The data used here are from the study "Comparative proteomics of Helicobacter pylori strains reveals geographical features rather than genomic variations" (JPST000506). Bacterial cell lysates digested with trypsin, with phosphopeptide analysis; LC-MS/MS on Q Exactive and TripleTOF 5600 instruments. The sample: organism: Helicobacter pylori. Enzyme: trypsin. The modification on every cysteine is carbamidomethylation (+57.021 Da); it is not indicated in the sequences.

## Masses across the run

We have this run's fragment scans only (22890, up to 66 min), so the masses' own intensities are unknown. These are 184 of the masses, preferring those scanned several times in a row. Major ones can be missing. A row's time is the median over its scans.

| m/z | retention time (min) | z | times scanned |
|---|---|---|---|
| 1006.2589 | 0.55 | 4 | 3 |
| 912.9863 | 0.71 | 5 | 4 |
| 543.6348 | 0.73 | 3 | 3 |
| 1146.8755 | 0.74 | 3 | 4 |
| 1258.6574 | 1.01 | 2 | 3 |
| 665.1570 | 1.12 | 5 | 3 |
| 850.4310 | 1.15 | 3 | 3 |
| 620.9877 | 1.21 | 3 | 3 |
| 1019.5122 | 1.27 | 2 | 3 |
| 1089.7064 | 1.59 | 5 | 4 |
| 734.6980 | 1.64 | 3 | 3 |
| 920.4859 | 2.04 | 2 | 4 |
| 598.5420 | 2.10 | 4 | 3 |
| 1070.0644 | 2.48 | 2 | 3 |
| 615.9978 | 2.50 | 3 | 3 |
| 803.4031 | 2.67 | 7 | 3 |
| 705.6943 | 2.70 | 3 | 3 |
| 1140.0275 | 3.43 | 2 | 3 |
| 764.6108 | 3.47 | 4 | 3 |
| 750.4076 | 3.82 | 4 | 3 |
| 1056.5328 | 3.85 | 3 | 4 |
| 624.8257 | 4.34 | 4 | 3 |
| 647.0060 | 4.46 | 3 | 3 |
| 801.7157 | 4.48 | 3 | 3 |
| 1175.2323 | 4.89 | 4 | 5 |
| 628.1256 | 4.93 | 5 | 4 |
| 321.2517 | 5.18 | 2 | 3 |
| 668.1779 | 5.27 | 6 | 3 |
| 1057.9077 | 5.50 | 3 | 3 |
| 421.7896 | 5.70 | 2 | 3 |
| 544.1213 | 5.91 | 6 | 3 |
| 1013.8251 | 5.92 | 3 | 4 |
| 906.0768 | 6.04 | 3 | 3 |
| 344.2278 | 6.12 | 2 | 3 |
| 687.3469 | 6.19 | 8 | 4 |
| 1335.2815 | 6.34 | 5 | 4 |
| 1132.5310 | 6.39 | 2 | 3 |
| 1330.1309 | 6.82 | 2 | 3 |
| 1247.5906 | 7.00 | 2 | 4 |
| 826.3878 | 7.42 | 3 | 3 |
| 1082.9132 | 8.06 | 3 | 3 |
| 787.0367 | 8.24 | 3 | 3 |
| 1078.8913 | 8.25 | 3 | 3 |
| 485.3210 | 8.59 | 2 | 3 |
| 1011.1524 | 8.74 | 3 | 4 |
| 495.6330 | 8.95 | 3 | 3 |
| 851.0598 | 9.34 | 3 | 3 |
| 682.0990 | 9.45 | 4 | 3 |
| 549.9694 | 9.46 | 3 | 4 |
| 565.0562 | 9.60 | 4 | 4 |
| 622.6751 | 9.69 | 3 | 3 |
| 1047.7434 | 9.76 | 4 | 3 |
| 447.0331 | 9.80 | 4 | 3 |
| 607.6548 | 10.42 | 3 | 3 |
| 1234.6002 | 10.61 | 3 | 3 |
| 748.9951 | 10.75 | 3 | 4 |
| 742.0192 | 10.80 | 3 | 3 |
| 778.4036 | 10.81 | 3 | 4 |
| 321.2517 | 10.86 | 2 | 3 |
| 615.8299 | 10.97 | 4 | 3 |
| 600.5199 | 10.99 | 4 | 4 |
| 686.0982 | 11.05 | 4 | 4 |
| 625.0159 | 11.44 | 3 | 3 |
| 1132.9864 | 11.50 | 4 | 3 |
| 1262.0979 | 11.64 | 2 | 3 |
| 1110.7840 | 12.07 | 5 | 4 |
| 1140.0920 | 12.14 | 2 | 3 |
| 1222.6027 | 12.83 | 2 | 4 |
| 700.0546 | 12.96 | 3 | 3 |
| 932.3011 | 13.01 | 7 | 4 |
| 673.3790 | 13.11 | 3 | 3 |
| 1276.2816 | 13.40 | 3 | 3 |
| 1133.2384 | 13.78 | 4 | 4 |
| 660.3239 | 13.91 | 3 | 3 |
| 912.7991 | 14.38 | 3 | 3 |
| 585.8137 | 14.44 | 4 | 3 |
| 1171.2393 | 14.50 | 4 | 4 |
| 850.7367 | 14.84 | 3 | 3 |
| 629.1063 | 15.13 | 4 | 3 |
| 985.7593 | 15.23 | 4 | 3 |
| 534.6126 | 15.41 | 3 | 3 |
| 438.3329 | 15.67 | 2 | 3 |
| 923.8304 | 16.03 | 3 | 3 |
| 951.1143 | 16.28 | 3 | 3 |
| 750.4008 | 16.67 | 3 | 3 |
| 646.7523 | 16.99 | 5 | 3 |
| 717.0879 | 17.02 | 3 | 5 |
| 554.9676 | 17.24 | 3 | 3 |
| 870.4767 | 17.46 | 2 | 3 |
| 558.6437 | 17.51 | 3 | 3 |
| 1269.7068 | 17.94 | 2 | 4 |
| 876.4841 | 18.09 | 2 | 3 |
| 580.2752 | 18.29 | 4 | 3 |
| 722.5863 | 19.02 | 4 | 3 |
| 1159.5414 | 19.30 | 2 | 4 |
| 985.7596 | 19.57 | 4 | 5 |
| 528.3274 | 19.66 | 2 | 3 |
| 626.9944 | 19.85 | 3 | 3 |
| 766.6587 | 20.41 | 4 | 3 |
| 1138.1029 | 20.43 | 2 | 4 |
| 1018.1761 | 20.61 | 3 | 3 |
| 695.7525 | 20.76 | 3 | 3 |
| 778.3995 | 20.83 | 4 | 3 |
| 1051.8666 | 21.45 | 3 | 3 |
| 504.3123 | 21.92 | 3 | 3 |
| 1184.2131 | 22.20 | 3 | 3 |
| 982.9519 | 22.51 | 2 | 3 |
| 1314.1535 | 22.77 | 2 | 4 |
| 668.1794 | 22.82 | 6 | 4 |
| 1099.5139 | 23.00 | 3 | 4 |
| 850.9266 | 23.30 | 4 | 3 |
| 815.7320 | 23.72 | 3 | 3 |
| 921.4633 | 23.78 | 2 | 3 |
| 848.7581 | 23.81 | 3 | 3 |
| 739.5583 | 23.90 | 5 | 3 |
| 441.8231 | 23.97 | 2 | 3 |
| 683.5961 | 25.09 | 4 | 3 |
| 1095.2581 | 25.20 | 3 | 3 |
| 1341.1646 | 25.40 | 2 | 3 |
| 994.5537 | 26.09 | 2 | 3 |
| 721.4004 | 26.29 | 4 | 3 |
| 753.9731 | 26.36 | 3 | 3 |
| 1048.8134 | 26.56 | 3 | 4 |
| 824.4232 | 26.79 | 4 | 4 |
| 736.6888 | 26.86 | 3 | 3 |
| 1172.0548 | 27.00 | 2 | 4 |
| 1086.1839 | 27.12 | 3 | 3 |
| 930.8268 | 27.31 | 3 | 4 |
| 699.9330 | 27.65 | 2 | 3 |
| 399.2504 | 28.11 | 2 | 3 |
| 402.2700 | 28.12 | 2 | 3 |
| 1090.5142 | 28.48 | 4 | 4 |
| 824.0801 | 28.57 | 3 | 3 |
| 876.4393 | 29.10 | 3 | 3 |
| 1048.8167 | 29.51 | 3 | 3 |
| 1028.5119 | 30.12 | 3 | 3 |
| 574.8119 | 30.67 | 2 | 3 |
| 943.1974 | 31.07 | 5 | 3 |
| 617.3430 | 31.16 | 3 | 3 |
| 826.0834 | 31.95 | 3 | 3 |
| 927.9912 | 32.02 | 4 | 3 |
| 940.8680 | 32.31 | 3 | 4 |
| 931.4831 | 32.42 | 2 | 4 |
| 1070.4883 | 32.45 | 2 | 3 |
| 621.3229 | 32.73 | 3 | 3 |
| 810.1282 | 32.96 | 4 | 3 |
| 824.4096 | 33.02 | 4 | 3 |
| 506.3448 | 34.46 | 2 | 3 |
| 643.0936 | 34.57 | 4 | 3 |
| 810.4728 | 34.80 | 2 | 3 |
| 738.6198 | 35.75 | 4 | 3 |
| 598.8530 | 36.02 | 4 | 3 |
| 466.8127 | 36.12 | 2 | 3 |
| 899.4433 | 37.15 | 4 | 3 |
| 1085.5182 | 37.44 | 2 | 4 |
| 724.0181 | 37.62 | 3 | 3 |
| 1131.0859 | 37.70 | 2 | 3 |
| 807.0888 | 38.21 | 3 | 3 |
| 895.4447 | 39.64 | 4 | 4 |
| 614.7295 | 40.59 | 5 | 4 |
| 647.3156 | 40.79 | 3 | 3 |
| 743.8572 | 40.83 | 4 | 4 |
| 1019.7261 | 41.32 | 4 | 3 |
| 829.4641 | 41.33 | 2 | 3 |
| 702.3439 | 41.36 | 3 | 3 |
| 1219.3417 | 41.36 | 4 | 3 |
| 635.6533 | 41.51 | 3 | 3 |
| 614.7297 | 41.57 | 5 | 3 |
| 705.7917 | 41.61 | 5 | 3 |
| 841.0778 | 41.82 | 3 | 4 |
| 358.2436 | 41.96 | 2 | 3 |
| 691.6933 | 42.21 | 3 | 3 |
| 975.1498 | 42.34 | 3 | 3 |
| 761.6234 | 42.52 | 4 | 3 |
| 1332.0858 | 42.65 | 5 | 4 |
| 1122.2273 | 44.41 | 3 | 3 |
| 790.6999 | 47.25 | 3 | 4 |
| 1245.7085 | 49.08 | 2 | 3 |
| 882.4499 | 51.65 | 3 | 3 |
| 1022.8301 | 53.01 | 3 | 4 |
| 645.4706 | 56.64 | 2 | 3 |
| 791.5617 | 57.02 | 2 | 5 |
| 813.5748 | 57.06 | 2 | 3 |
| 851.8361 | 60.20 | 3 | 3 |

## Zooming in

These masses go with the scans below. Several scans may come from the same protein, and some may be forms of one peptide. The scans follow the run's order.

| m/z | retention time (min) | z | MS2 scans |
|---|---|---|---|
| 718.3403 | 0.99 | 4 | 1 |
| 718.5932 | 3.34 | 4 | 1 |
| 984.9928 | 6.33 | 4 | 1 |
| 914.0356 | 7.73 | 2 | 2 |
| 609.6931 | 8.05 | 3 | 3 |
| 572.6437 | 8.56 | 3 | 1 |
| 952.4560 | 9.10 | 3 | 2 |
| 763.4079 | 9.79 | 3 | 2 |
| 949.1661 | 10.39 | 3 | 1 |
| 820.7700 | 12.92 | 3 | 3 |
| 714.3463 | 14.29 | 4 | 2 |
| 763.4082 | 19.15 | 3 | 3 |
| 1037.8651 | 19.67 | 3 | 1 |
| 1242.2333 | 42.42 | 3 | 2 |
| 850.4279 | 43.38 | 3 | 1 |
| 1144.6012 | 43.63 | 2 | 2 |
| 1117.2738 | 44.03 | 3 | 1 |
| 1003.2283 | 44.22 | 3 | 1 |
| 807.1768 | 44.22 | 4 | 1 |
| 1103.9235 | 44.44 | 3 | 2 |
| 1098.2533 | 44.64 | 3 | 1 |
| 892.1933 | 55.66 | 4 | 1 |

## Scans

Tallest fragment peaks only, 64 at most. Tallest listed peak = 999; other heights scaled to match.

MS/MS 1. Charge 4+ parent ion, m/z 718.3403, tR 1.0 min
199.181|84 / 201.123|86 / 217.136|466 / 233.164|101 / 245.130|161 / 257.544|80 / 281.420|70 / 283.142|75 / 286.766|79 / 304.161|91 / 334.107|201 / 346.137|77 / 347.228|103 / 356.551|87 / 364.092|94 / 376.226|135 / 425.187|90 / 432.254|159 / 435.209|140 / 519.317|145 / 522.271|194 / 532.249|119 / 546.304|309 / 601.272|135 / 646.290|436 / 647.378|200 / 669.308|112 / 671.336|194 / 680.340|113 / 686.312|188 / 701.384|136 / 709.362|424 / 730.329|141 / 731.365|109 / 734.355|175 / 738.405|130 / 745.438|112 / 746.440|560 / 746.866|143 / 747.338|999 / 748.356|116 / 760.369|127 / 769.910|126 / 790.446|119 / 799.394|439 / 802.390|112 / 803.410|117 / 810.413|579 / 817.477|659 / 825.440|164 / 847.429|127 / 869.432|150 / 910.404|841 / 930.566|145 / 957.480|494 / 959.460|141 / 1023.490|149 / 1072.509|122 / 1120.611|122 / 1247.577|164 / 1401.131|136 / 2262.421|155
Annotated peaks:
y4	432.254
b10++	522.271
y5	546.304
y10-NH3++	601.272
y6	709.362
y7	810.413
y8	957.480
b19-H2O++	1072.509
First choice: VAIAHHLDDAVESFFM[Oxidation]NFTYNGSLR [90%]
From: tRNA 2-thiocytidine(32) synthetase TtcA (F7218_05600, A0A0L0Q1R1)

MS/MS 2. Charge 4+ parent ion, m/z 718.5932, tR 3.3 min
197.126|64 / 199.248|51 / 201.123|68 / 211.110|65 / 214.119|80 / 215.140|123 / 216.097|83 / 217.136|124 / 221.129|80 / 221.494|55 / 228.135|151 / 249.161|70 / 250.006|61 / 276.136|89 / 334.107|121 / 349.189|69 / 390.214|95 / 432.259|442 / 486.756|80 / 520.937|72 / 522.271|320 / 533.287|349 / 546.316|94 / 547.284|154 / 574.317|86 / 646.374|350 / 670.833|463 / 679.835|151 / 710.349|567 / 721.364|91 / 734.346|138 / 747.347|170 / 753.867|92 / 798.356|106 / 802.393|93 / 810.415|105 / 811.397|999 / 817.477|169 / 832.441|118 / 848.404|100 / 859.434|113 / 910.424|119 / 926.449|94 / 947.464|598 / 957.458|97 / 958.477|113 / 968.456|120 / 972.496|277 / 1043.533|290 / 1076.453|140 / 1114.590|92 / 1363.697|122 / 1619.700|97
Compared with scan 1, this peptide measures about 1.01 Da heavier. Shared peaks include that scan's b10++ and y4. Shifted by that mass: that scan's y8 to 958.477.
Annotated peaks:
internal SL	201.123
y4	432.259
b9++	486.756
b10++	522.271
y5	547.284
b13-H2O++	670.833
b13++	679.835
y6	710.349
y7	811.397
b17++	957.458
y8	958.477
b9	972.496
b10	1043.533
First choice: VAIAHHLDDAVESFFM[Oxidation]NFTYN[Deamidated]GSLR [90%]
From: tRNA 2-thiocytidine(32) synthetase TtcA (F7218_05600, A0A0L0Q1R1)

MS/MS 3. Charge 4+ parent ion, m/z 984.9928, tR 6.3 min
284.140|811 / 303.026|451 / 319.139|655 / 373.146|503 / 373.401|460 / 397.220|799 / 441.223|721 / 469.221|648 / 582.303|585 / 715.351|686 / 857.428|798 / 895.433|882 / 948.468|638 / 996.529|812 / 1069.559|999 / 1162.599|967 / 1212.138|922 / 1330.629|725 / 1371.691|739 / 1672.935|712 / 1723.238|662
Annotated peaks:
a4	441.223
b4	469.221
b5	582.303
y18++	1069.559
y14	1672.935
First choice: ANPWLGNFAAGNSSQVNAFNGFITKIGYKQFFGENK [60%]
From: Membrane protein (AA973_04150, A0A1A9H8U9), if the peptide is right

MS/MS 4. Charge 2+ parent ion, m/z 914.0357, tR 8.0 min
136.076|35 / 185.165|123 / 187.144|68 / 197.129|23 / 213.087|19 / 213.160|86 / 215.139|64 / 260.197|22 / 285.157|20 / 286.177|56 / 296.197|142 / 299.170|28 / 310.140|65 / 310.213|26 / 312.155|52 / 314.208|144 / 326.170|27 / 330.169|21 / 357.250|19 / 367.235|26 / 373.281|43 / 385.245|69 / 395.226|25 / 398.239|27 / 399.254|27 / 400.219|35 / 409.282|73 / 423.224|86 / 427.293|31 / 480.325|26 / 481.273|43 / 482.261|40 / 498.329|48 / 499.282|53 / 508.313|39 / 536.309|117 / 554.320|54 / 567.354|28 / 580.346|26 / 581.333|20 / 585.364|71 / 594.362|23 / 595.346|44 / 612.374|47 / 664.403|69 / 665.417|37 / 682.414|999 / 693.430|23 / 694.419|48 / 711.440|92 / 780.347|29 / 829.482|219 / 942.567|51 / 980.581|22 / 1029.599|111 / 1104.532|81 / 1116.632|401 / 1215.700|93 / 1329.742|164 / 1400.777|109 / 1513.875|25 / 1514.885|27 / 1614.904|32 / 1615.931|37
Annotated peaks:
a2	185.165
internal IT-CO	187.144
internal IT-H2O	197.129
internal PD	213.087
b2	213.160
internal IT	215.139
y2	260.197
internal ANV	285.157
internal TLA	286.177
b3-H2O	296.197
internal LAN	299.170
internal PPD	310.140
b3	314.208
internal PDL	326.170
y3	373.281
internal LANV	398.239
internal TLAN	400.219
b4-H2O	409.282
internal PPDL	423.224
b4	427.293
b5	498.329
internal PPDLI	536.309
y5-H2O	567.354
y5	585.364
b6-H2O	594.362
b6-NH3	595.346
b6	612.374
y6-H2O	664.403
y6	682.414
b7-H2O	693.430
b7-NH3	694.419
b7	711.440
y7	829.482
y8	942.567
b10-H2O	980.581
y9	1029.599
y10	1116.632
y11	1215.700
y12	1329.742
y13	1400.777
y14	1513.875
y14 iso1	1514.885
y15	1614.904
First choice: VITLANVSSLFPPDLIK [99%]
From: Lon protease (lon, A0A6F8EKQ1)

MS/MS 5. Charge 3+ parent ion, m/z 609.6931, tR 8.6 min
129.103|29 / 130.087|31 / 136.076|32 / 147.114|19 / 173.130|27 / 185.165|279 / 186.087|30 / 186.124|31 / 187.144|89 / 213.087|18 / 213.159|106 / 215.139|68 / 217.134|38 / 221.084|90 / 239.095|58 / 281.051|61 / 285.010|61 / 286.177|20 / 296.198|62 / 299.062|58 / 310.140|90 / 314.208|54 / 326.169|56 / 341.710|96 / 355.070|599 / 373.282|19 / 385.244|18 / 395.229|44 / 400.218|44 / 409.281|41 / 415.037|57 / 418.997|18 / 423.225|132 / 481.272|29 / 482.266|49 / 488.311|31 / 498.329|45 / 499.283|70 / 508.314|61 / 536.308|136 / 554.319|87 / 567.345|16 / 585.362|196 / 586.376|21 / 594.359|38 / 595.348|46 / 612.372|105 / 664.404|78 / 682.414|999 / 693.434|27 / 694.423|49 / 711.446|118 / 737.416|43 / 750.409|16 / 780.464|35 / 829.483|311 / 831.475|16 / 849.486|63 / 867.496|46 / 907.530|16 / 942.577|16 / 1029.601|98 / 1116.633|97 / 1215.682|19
Same neutral mass as scan 4, in a different charge state. Recurring here: that scan's b6, b7, y3, y5, y6, y7, y9 and y10.
Annotated peaks:
y1-H2O	129.103
y1-NH3	130.087
y1	147.114
a2	185.165
internal AN	186.087
y3++	187.144
internal PD	213.087
b2	213.159
internal IT	215.139
internal TLA	286.177
b3-H2O	296.198
internal PPD	310.140
b3	314.208
internal PDL	326.169
y6++	341.710
y3	373.282
internal TLAN	400.218
b4-H2O	409.281
internal PPDL	423.225
y4	488.311
b5	498.329
internal PPDLI	536.308
y5-H2O	567.345
y5	585.362
b6-H2O	594.359
b6-NH3	595.348
b6	612.372
y6-H2O	664.404
y6	682.414
b7-H2O	693.434
b7	711.446
b8-H2O	780.464
y7	829.483
b9-H2O	867.496
y9	1029.601
y10	1116.633
First choice: VITLANVSSLFPPDLIK [99%]
From: Lon protease (lon, A0A6F8EKQ1)

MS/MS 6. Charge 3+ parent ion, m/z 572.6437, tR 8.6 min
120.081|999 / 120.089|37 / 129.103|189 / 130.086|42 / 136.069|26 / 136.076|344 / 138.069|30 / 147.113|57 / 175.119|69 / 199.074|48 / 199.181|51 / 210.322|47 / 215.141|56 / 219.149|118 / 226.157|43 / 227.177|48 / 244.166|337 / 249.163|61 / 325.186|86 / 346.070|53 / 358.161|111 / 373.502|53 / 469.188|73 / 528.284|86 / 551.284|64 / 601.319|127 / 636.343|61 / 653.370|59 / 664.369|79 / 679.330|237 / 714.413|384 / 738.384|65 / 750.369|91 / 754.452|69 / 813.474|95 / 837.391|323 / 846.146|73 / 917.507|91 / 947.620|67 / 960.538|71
Annotated peaks:
immonium F	120.081
y1-H2O	129.103
y1-NH3	130.086
y1	147.113
internal LL-CO	199.181
y2-H2O	226.157
internal LL	227.177
y2	244.166
internal DEL	358.161
y5	601.319
y7	813.474
y8	960.538
First choice: EDELLGVFVLEDLPK [90%]
From: Copper-transporting ATPase (copA, O08462)

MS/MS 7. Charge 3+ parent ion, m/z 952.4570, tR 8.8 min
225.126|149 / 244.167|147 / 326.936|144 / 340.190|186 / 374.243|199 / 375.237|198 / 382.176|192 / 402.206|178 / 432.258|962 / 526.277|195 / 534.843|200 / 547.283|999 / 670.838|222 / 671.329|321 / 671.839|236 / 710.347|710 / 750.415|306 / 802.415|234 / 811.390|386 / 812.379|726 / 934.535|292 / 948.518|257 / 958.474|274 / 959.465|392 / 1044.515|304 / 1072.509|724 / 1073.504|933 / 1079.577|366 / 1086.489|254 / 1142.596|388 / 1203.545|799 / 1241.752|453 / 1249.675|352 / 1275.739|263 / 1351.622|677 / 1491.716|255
Relative to scan 2, the neutral mass is about 15.99 Da lighter. Recurring here: that scan's y4, y5, y6, y7 and y8.
Annotated peaks:
y3	375.237
internal SFF	382.176
y4	432.258
y5	547.283
b13-H2O++	670.838
y6	710.347
y7	811.390
y8	958.474
y9	1072.509
b19++	1073.504
b11	1142.596
y10	1203.545
First choice: VAIAHHLDDAVESFFMNFTYN[Deamidated]GSLR [90%]
From: tRNA 2-thiocytidine(32) synthetase TtcA (F7218_05600, A0A0L0Q1R1)

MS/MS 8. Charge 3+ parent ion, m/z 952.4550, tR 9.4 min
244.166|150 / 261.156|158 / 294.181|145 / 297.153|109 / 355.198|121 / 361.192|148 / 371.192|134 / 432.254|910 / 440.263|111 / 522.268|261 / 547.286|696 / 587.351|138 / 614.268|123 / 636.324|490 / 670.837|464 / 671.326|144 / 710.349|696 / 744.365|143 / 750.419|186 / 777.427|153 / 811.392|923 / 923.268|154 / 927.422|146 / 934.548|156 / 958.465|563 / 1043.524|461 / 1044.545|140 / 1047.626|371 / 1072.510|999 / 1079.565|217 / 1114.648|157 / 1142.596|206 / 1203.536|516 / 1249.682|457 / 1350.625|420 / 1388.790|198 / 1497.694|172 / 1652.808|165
Same precursor as scan 7. The peaks in common include that scan's b11, y4, y5, y6, y7, y8, y9 and y10.
Annotated peaks:
y4	432.254
b10++	522.268
y5	547.286
b12++	636.324
b13-H2O++	670.837
y6	710.349
b14-H2O++	744.365
y7	811.392
y8	958.465
b10	1043.524
y9	1072.510
b11	1142.596
y10	1203.536
y11	1350.625
y12	1497.694
b15	1652.808
First choice: VAIAHHLDDAVESFFMNFTYN[Deamidated]GSLR [98%]
From: tRNA 2-thiocytidine(32) synthetase TtcA (F7218_05600, A0A0L0Q1R1)

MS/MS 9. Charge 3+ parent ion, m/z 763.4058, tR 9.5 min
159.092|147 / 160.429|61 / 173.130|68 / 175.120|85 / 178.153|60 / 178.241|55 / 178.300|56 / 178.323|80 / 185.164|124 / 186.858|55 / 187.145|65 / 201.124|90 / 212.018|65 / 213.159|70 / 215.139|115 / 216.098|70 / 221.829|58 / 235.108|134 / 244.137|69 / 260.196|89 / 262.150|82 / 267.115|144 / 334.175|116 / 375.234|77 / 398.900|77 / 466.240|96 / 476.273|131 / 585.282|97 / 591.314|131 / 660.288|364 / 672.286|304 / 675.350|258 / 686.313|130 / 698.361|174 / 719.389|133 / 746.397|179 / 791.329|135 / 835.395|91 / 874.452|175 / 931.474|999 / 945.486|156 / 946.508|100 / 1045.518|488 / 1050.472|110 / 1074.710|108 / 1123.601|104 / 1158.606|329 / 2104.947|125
Annotated peaks:
y2	260.196
internal VSF	334.175
y9++	466.240
y4	476.273
b6	585.282
b7	698.361
y7	719.389
y14++	746.397
y9	931.474
y10	1045.518
y11	1158.606
First choice: GIEGEVLVSFVINPDGSVTDIK [90%]
From: Energy transducer TonB (F7218_03460, A0A7K1NZZ1)
Probable co-eluting peptide: RM[Oxidation]GNANMIDSM[Oxidation]VHDGLWDAFNDYHMGITADNVAQAYHISR (6+, m/z 762.35): y1 175.120, y2 262.150, y3 375.234, b6 660.288, b7 791.329, y7 874.452, y8 945.486

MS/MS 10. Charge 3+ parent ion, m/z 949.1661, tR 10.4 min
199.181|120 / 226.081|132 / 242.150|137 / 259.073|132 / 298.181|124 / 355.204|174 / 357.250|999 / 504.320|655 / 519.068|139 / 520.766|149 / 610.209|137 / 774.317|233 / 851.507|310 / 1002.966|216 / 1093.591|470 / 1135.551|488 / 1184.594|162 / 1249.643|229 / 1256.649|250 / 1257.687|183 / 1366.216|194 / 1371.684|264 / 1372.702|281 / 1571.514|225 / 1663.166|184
Annotated peaks:
y3	357.250
y4	504.320
y7	851.507
y9	1093.591
b10	1135.551
y10	1256.649
y11	1371.684
First choice: KTPQEYAM[Oxidation]GLILLDYNQSFLFPLK [90%]
From: Tol-Pal system protein TolB (tolB, O25751)

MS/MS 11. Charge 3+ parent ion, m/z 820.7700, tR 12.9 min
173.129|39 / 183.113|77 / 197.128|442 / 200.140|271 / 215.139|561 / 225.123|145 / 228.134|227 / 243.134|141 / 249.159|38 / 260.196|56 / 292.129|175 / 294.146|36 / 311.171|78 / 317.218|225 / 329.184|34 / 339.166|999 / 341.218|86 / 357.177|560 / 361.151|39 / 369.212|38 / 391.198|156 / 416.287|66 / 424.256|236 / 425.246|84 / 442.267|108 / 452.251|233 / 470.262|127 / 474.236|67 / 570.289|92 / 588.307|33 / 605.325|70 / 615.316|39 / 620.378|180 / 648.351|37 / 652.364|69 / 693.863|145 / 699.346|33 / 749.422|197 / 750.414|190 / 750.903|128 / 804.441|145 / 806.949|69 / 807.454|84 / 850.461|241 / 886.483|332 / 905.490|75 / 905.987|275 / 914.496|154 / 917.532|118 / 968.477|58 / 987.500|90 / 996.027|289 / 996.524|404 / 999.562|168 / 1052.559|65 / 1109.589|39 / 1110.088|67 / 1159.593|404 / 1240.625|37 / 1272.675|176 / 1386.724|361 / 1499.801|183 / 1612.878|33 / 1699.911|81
Annotated peaks:
internal IN-CO	200.140
a2	215.139
b2-H2O	225.123
internal IN	228.134
b2	243.134
y2	260.196
internal YQ	292.129
y3	317.218
a3	329.184
b3-H2O	339.166
internal INL	341.218
b3	357.177
internal NLY	391.198
y4	416.287
a4	442.267
b4-H2O	452.251
b4	470.262
b5-H2O	615.316
y6	620.378
y12++	693.863
y7	749.422
y13++	750.414
y14++	806.949
y14++ iso1	807.454
y15++	850.461
y8	886.483
y16-H2O++	905.490
y16-NH3++	905.987
y16++	914.496
y17-NH3++	987.500
y17++	996.027
y17++ iso1	996.524
y9	999.562
y18++	1052.559
y19++	1109.589
y19++ iso1	1110.088
y10	1159.593
y11	1272.675
y12	1386.724
y13	1499.801
y14	1612.878
y15	1699.911
First choice: EINLYQSLLNLCLHEGFVGIK [99%]
From: Hemolysin (F7218_05725, A0A1Q2RUL0)

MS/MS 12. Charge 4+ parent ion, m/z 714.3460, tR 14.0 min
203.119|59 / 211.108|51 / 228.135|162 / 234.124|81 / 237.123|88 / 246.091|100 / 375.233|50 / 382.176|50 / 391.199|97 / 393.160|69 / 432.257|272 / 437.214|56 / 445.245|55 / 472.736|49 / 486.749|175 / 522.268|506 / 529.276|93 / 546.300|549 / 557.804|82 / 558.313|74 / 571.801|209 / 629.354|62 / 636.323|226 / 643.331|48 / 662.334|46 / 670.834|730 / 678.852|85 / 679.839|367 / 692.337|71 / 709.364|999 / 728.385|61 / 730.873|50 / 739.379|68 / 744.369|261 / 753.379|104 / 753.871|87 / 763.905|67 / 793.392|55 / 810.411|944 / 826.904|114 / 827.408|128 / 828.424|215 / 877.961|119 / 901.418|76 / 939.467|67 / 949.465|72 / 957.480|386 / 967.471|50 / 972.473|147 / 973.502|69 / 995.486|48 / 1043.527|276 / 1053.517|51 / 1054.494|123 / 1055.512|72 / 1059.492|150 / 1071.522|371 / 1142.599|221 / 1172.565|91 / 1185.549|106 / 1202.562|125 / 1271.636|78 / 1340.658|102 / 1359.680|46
Against scan 8, this peptide measures about 0.99 Da lighter. Recurring here: that scan's b10, b10++, b11, b12++ and y4. Moved by the same mass: that scan's y5 to 546.300, y6 to 709.364, y7 to 810.411, y8 to 957.480, y9 to 1071.522.
Annotated peaks:
internal MN	246.091
y3	375.233
internal SFF	382.176
internal FMN	393.160
y4	432.257
b9++	486.749
b10++	522.268
y5-NH3	529.276
y5	546.300
b11++	571.801
b6	629.354
b12++	636.323
b13-H2O++	670.834
b13++	679.839
y6-NH3	692.337
y6	709.364
b14-H2O++	744.369
b14++	753.379
y7-NH3	793.392
y7	810.411
b15++	826.904
b15++ iso1	827.408
y8-H2O	939.467
y8	957.480
b10	1043.527
y9-H2O	1053.517
y9-NH3	1054.494
y9	1071.522
b11	1142.599
y10	1202.562
b12	1271.636
b13-H2O	1340.658
First choice: VAIAHHLDDAVESFFMNFTYNGSLR [99%]
From: tRNA 2-thiocytidine(32) synthetase TtcA (F7218_05600, A0A0L0Q1R1)

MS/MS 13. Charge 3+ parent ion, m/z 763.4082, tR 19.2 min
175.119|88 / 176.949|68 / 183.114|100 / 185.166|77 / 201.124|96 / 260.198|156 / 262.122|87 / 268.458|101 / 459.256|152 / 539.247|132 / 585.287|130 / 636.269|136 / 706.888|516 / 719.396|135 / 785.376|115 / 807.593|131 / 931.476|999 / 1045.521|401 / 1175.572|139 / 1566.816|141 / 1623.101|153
Same precursor as scan 9, but 10 min later. The peaks in common include that scan's b6, y2, y7, y9 and y10.
Annotated peaks:
internal VT-H2O	183.114
internal VT	201.124
y2	260.198
b6	585.287
y7	719.396
y9	931.476
y10	1045.521
First choice: GIEGEVLVSFVINPDGSVTDIK [60%]
From: Energy transducer TonB (F7218_03460, A0A7K1NZZ1), if the peptide is right

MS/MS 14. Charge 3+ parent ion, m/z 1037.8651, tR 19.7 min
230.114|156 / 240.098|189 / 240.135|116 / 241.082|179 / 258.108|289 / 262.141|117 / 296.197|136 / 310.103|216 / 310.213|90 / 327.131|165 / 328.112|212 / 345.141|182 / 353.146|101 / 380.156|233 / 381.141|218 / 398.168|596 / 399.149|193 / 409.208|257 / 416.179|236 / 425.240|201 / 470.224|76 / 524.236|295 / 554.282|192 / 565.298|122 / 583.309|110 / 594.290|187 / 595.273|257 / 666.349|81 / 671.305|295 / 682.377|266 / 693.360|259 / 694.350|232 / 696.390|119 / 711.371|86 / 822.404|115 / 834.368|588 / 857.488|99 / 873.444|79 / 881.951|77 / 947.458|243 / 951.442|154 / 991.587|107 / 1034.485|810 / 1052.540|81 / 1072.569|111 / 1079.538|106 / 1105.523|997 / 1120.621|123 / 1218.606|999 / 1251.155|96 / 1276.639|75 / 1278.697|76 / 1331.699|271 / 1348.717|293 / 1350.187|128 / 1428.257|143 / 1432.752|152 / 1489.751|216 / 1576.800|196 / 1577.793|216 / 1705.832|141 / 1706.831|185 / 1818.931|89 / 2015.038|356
Annotated peaks: nothing assigned
First choice: none found

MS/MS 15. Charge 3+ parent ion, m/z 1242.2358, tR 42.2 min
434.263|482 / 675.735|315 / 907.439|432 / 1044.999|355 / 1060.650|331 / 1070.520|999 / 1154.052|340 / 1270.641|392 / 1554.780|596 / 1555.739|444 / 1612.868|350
Annotated peaks:
y4	434.263
y8	907.439
y9	1070.520
y11	1270.641
y14	1554.780
First choice: QCGATTSGATTAAATSNSPCFQGNLSLYNEMVSSIK [60%]
From: a variant or close relative of Membrane protein (AA973_04150, A0A1A9H8U9), if the peptide is right

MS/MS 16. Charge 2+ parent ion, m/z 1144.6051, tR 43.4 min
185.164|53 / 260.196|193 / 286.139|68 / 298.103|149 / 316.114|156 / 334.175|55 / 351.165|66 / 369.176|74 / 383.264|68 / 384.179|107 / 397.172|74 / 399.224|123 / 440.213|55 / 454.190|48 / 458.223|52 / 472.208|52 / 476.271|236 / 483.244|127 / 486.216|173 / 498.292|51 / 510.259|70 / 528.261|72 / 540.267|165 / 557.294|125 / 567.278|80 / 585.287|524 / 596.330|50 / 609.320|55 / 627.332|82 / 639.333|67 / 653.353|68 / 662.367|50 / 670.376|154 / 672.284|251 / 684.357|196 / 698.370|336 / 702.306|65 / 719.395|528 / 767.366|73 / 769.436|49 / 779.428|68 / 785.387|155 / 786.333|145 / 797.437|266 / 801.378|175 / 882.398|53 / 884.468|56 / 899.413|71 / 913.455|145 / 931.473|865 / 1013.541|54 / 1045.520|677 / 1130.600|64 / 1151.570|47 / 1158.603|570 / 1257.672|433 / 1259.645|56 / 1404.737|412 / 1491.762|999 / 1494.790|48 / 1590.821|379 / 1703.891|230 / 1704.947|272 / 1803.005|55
Same neutral mass as scan 9, in a different charge state, but 34 min later. The peaks in common include that scan's b6, b7, y2, y4, y7, y9, y10 and y11.
Annotated peaks:
y2	260.196
internal GEV	286.139
internal EGE-H2O	298.103
internal EGE	316.114
internal VSF	334.175
internal GEVL	399.224
internal INPD	440.213
a5	458.223
y4	476.271
b5	486.216
a6	557.294
b6-H2O	567.278
b6	585.287
y6	662.367
a7	670.376
b7	698.370
y7	719.395
b8-H2O	779.428
b8	797.437
b9	884.468
y9-H2O	913.455
y9	931.473
b10-H2O	1013.541
y10	1045.520
b11	1130.600
y11	1158.603
y12	1257.672
y13	1404.737
y14	1491.762
y15	1590.821
y16	1703.891
y17	1803.005
First choice: GIEGEVLVSFVINPDGSVTDIK [99%]
From: Energy transducer TonB (F7218_03460, A0A7K1NZZ1)

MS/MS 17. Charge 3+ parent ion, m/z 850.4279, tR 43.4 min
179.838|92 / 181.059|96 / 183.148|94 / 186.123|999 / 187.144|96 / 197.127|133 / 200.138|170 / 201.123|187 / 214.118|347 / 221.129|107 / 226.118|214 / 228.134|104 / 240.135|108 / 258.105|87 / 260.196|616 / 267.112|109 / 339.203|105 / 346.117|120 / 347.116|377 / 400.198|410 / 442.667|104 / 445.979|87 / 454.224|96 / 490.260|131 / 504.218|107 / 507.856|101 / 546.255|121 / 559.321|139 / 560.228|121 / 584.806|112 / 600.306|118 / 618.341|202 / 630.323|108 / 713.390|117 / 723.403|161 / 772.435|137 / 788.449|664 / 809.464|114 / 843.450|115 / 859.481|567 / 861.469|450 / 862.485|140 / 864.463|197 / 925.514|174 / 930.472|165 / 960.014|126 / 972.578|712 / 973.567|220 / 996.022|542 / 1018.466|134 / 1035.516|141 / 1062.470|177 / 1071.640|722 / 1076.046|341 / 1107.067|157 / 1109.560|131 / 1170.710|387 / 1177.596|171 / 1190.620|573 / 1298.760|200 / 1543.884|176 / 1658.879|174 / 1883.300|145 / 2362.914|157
Annotated peaks:
a2	186.123
internal QV-CO	200.138
b2	214.118
internal QV	228.134
y2	260.196
internal CAN	346.117
internal WC	347.116
b3	400.198
y4	490.260
b4	560.228
y5	618.341
y15++	772.435
y7	788.449
y8	859.481
y18++	960.014
y9	972.578
y10	1071.640
y11	1170.710
y12	1298.760
First choice: NVWCANFNGGMQVVLAGIKDDLK [99%]
From: a variant or close relative of Malonyl CoA-acyl carrier protein transacylase (BB432_01315, A0AAX0RLB7)

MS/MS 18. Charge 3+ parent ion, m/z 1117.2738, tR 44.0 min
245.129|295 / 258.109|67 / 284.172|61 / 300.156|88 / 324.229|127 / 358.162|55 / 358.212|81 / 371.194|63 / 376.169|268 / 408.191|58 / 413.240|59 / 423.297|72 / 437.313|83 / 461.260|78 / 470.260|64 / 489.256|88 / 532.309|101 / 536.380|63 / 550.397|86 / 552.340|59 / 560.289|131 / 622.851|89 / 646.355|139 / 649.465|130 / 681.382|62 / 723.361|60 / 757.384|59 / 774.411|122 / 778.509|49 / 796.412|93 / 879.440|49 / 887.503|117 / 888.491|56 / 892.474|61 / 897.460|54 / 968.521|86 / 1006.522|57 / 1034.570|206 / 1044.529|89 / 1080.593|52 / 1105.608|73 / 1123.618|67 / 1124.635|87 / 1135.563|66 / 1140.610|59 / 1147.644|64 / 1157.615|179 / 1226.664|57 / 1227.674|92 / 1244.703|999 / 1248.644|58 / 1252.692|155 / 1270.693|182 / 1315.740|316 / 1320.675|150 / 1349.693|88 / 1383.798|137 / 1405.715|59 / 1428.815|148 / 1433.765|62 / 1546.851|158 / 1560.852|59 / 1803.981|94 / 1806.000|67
Annotated peaks:
internal PF	245.129
b3	324.229
internal VEE	358.162
internal PIF	358.212
internal PFM	376.169
internal YPF	408.191
internal PLLV	423.297
b4	437.313
internal PFMI	489.256
y5	532.309
b5	550.397
internal PLLVE	552.340
internal PFMIA	560.289
y11++	622.851
y6	646.355
b6	649.465
internal PLLVEE	681.382
y7-NH3	757.384
y7	774.411
b7	778.509
y8	887.503
y9	1034.570
b10-H2O	1105.608
b10	1123.618
y10	1147.644
y11-NH3	1227.674
y11	1244.703
b11-H2O	1252.692
b11	1270.693
y12	1315.740
b12	1383.798
y13	1428.815
b13	1546.851
y16	1803.981
First choice: ILPLLVEEDTFLYPFMIAPIFLQNNASIK [99%]
From: Lon protease (lon, A0A6F8EKQ1)

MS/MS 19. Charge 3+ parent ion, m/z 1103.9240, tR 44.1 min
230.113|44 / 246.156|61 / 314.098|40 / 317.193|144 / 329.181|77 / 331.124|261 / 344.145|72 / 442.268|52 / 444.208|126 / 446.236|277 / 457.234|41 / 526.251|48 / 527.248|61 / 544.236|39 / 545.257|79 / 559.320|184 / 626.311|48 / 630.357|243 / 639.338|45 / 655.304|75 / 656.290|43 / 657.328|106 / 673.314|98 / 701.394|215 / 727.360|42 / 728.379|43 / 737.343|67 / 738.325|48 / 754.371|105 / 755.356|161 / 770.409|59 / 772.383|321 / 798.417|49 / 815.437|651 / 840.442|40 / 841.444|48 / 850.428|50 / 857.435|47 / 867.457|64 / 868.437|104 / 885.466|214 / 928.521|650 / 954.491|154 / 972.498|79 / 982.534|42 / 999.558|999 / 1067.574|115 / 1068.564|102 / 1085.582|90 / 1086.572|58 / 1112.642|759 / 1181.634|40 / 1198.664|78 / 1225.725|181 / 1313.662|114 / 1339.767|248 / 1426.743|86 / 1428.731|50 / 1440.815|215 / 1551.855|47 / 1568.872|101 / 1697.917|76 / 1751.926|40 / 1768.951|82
Annotated peaks:
internal TQ	230.113
y2	246.156
b3-NH3	314.098
y3	317.193
internal TQV	329.181
b3	331.124
internal IDD	344.145
internal ITQV	442.268
b4	444.208
y4	446.236
b5-H2O	527.248
b5	545.257
y5	559.320
y6	630.357
b6-H2O	655.304
b6-NH3	656.290
b6	673.314
y7	701.394
b7-H2O	754.371
b7-NH3	755.356
b7	772.383
y8-NH3	798.417
y8	815.437
b8-H2O	867.457
b8-NH3	868.437
b8	885.466
y9	928.521
b9-H2O	954.491
b9	972.498
y10-NH3	982.534
y10	999.558
b10-H2O	1067.574
b10-NH3	1068.564
b10	1085.582
y11	1112.642
b11-NH3	1181.634
b11	1198.664
y12	1225.725
y13	1339.767
b13	1428.731
y14	1440.815
y15-NH3	1551.855
y15	1568.872
y16	1697.917
y17-NH3	1751.926
y17	1768.951
First choice: SNEITQVISLIDDIAEQTNLLALNAAIEAAR [99%]
From: Hemolysin (F7218_05725, A0A1Q2RUL0)

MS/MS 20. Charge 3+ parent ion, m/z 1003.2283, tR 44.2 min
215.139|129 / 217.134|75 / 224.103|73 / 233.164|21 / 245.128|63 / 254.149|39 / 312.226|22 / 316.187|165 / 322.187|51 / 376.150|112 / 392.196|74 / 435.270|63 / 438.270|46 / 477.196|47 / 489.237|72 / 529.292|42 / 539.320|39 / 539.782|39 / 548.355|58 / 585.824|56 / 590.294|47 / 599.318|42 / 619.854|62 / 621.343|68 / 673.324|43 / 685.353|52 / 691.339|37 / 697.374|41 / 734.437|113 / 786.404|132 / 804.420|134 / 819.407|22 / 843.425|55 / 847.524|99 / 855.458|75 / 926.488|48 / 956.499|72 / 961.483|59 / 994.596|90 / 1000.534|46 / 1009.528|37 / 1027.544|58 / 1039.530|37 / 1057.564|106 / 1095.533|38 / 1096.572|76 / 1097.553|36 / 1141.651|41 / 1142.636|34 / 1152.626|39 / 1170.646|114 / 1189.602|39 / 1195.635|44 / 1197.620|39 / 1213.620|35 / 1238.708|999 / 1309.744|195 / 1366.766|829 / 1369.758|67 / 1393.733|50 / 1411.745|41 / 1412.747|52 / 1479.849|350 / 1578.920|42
Annotated peaks:
b2	215.139
internal PF-CO	217.134
internal PF	245.128
internal PVG	254.149
b3	316.187
y2	322.187
internal PYD	376.150
internal PFF	392.196
y3	435.270
internal PVGIA	438.270
internal TPYD	477.196
internal PYDL	489.237
internal PVGIAT	539.320
y4	548.355
y9++	619.854
b6-H2O	673.324
internal PYDLPV	685.353
b6	691.339
y5	734.437
b7-H2O	786.404
b7	804.420
y6	847.524
y7	994.596
b9	1000.534
b10	1057.564
y8	1141.651
b11-H2O	1152.626
b11	1170.646
y9	1238.708
y10	1309.744
y11	1366.766
b14-H2O	1411.745
b14-H2O iso1	1412.747
y12	1479.849
y13	1578.920
First choice: TITPYDLPVGIATSVLGAPFFLWLLFR [99%]
From: Probable iron chelatin transport system permease protein HP_0889 (HP_0889, O05731) (or a close relative)

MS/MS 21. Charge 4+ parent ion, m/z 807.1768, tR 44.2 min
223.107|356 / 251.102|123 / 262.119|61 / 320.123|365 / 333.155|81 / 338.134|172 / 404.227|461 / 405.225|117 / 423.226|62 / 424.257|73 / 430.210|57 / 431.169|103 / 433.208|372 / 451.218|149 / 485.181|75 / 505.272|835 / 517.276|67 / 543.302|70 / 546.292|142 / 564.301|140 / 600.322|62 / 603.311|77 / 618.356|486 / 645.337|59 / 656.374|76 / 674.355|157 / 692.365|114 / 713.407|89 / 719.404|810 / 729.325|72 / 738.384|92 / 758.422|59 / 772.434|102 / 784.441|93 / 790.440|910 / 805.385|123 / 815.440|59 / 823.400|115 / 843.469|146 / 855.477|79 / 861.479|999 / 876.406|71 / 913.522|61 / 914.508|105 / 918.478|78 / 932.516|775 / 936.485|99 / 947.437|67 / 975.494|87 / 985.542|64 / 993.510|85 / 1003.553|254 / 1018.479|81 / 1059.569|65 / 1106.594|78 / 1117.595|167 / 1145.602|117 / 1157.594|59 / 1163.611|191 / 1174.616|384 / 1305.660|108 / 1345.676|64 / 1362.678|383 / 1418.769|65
Annotated peaks:
a2	223.107
b2	251.102
internal FGG	262.119
b3-H2O	320.123
internal AFGG	333.155
b3	338.134
y4	404.227
a4	423.226
b4-H2O	433.208
b4	451.218
y5	505.272
b5-H2O	546.292
b5	564.301
b6-H2O	603.311
y6	618.356
b7-H2O	674.355
b7	692.365
y7	719.404
y16++	738.384
y8-H2O	772.434
y8	790.440
b8-H2O	805.385
b8	823.400
y9-H2O	843.469
y9	861.479
y10-H2O	914.508
b9-H2O	918.478
y10	932.516
b9	936.485
y22++	975.494
y11-H2O	985.542
b10	993.510
y11	1003.553
b11	1106.594
y12	1117.595
y26++	1145.602
y13-NH3	1157.594
b12	1163.611
y13	1174.616
y14	1305.660
y15	1362.678
b15	1418.769
First choice: SYSILGAMIGLGIAAFGGAIGMGNAAAATITGTAR [99%]
From: ATP synthase subunit c (atpE, P56087)

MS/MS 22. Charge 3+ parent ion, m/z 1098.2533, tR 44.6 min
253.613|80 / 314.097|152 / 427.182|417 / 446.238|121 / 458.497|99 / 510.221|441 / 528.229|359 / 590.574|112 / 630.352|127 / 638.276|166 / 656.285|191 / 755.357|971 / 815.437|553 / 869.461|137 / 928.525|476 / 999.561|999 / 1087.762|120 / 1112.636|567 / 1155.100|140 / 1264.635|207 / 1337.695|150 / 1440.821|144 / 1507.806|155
Annotated peaks:
b3	314.097
b4	427.182
y4	446.238
b5-H2O	510.221
b5	528.229
y6	630.352
b6-H2O	638.276
b6	656.285
b7	755.357
y8	815.437
y9	928.525
y10	999.561
y11	1112.636
y14	1440.821
First choice: SN[Ammonia-loss]EITQVISLIDDIAEQTNLLALNAAIEAAR [40%]
From: Hemolysin (F7218_05725, A0A1Q2RUL0), if the peptide is right

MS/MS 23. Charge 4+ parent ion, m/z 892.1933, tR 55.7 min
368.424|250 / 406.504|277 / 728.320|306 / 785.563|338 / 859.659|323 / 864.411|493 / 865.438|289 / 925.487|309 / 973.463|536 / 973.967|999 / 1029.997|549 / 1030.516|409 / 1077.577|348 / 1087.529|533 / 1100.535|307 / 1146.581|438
Annotated peaks:
y7	864.411
y17++	973.463
y17++ iso1	973.967
y18++	1029.997
y19++	1087.529
y9	1100.535
b11	1146.581
First choice: VVVSNIENYGAFVDIGNDIEGFLHVSEISWDK [60%]
From: a variant or close relative of Small ribosomal subunit protein bS1 (rpsA, P56008), if the peptide is right

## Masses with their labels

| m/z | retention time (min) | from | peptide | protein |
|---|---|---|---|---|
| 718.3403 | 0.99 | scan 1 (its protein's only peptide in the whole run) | VAIAHHLDDAVESFFM[Oxidation]NFTYNGSLR | tRNA 2-thiocytidine(32) synthetase TtcA (A0A0L0Q1R1) (rests on one peptide) |
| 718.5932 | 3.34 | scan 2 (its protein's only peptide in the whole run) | VAIAHHLDDAVESFFM[Oxidation]NFTYN[Deamidated]GSLR | tRNA 2-thiocytidine(32) synthetase TtcA (A0A0L0Q1R1) (rests on one peptide) |
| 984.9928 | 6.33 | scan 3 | ANPWLGNFAAGNSSQVNAFNGFITKIGYKQFFGENK (uncertain) | Membrane protein (A0A1A9H8U9), if the peptide is right |
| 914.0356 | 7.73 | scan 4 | VITLANVSSLFPPDLIK | lon |
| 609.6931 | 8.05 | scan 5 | VITLANVSSLFPPDLIK | lon |
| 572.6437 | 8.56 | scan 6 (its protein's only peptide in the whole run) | EDELLGVFVLEDLPK | copA (rests on one peptide) |
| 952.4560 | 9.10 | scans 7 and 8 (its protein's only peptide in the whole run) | VAIAHHLDDAVESFFMNFTYN[Deamidated]GSLR | tRNA 2-thiocytidine(32) synthetase TtcA (A0A0L0Q1R1) (rests on one peptide) |
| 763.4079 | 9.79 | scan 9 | GIEGEVLVSFVINPDGSVTDIK | Energy transducer TonB (A0A7K1NZZ1) |
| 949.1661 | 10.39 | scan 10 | KTPQEYAM[Oxidation]GLILLDYNQSFLFPLK | tolB |
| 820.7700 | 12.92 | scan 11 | EINLYQSLLNLCLHEGFVGIK | Hemolysin (A0A1Q2RUL0) |
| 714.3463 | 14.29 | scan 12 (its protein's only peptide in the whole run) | VAIAHHLDDAVESFFMNFTYNGSLR | tRNA 2-thiocytidine(32) synthetase TtcA (A0A0L0Q1R1) (rests on one peptide) |
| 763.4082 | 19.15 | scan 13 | GIEGEVLVSFVINPDGSVTDIK (uncertain) | Energy transducer TonB (A0A7K1NZZ1), if the peptide is right |
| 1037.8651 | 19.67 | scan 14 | unknown | - |
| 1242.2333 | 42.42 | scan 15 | QCGATTSGATTAAATSNSPCFQGNLSLYNEMVSSIK (uncertain) | a variant or close relative of Membrane protein (A0A1A9H8U9), if the peptide is right |
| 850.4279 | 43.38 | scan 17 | NVWCANFNGGMQVVLAGIKDDLK | a variant or close relative of Malonyl CoA-acyl carrier protein transacylase (A0AAX0RLB7) |
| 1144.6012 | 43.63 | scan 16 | GIEGEVLVSFVINPDGSVTDIK | Energy transducer TonB (A0A7K1NZZ1) |
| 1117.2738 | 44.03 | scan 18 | ILPLLVEEDTFLYPFMIAPIFLQNNASIK | lon |
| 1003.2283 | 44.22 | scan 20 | TITPYDLPVGIATSVLGAPFFLWLLFR | HP_0889 (or a close relative) |
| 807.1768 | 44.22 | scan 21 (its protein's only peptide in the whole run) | SYSILGAMIGLGIAAFGGAIGMGNAAAATITGTAR | atpE (rests on one peptide) |
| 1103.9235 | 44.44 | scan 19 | SNEITQVISLIDDIAEQTNLLALNAAIEAAR | Hemolysin (A0A1Q2RUL0) |
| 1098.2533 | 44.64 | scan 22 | SN[Ammonia-loss]EITQVISLIDDIAEQTNLLALNAAIEAAR (only a guess) | Hemolysin (A0A1Q2RUL0), if the peptide is right |
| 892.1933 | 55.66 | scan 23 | VVVSNIENYGAFVDIGNDIEGFLHVSEISWDK (uncertain) | a variant or close relative of rpsA, if the peptide is right |

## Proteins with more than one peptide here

- Scans 4, 5 and 18: 2 peptides of Lon protease (lon, A0A6F8EKQ1). These scans cover residues 8-36 and 136-152 of its 834 residues.
- Scans 11 and 19: 2 peptides of Hemolysin (F7218_05725, A0A1Q2RUL0). These scans cover residues 24-44 and 187-217 of its 433 residues. Scan 22 may belong here too.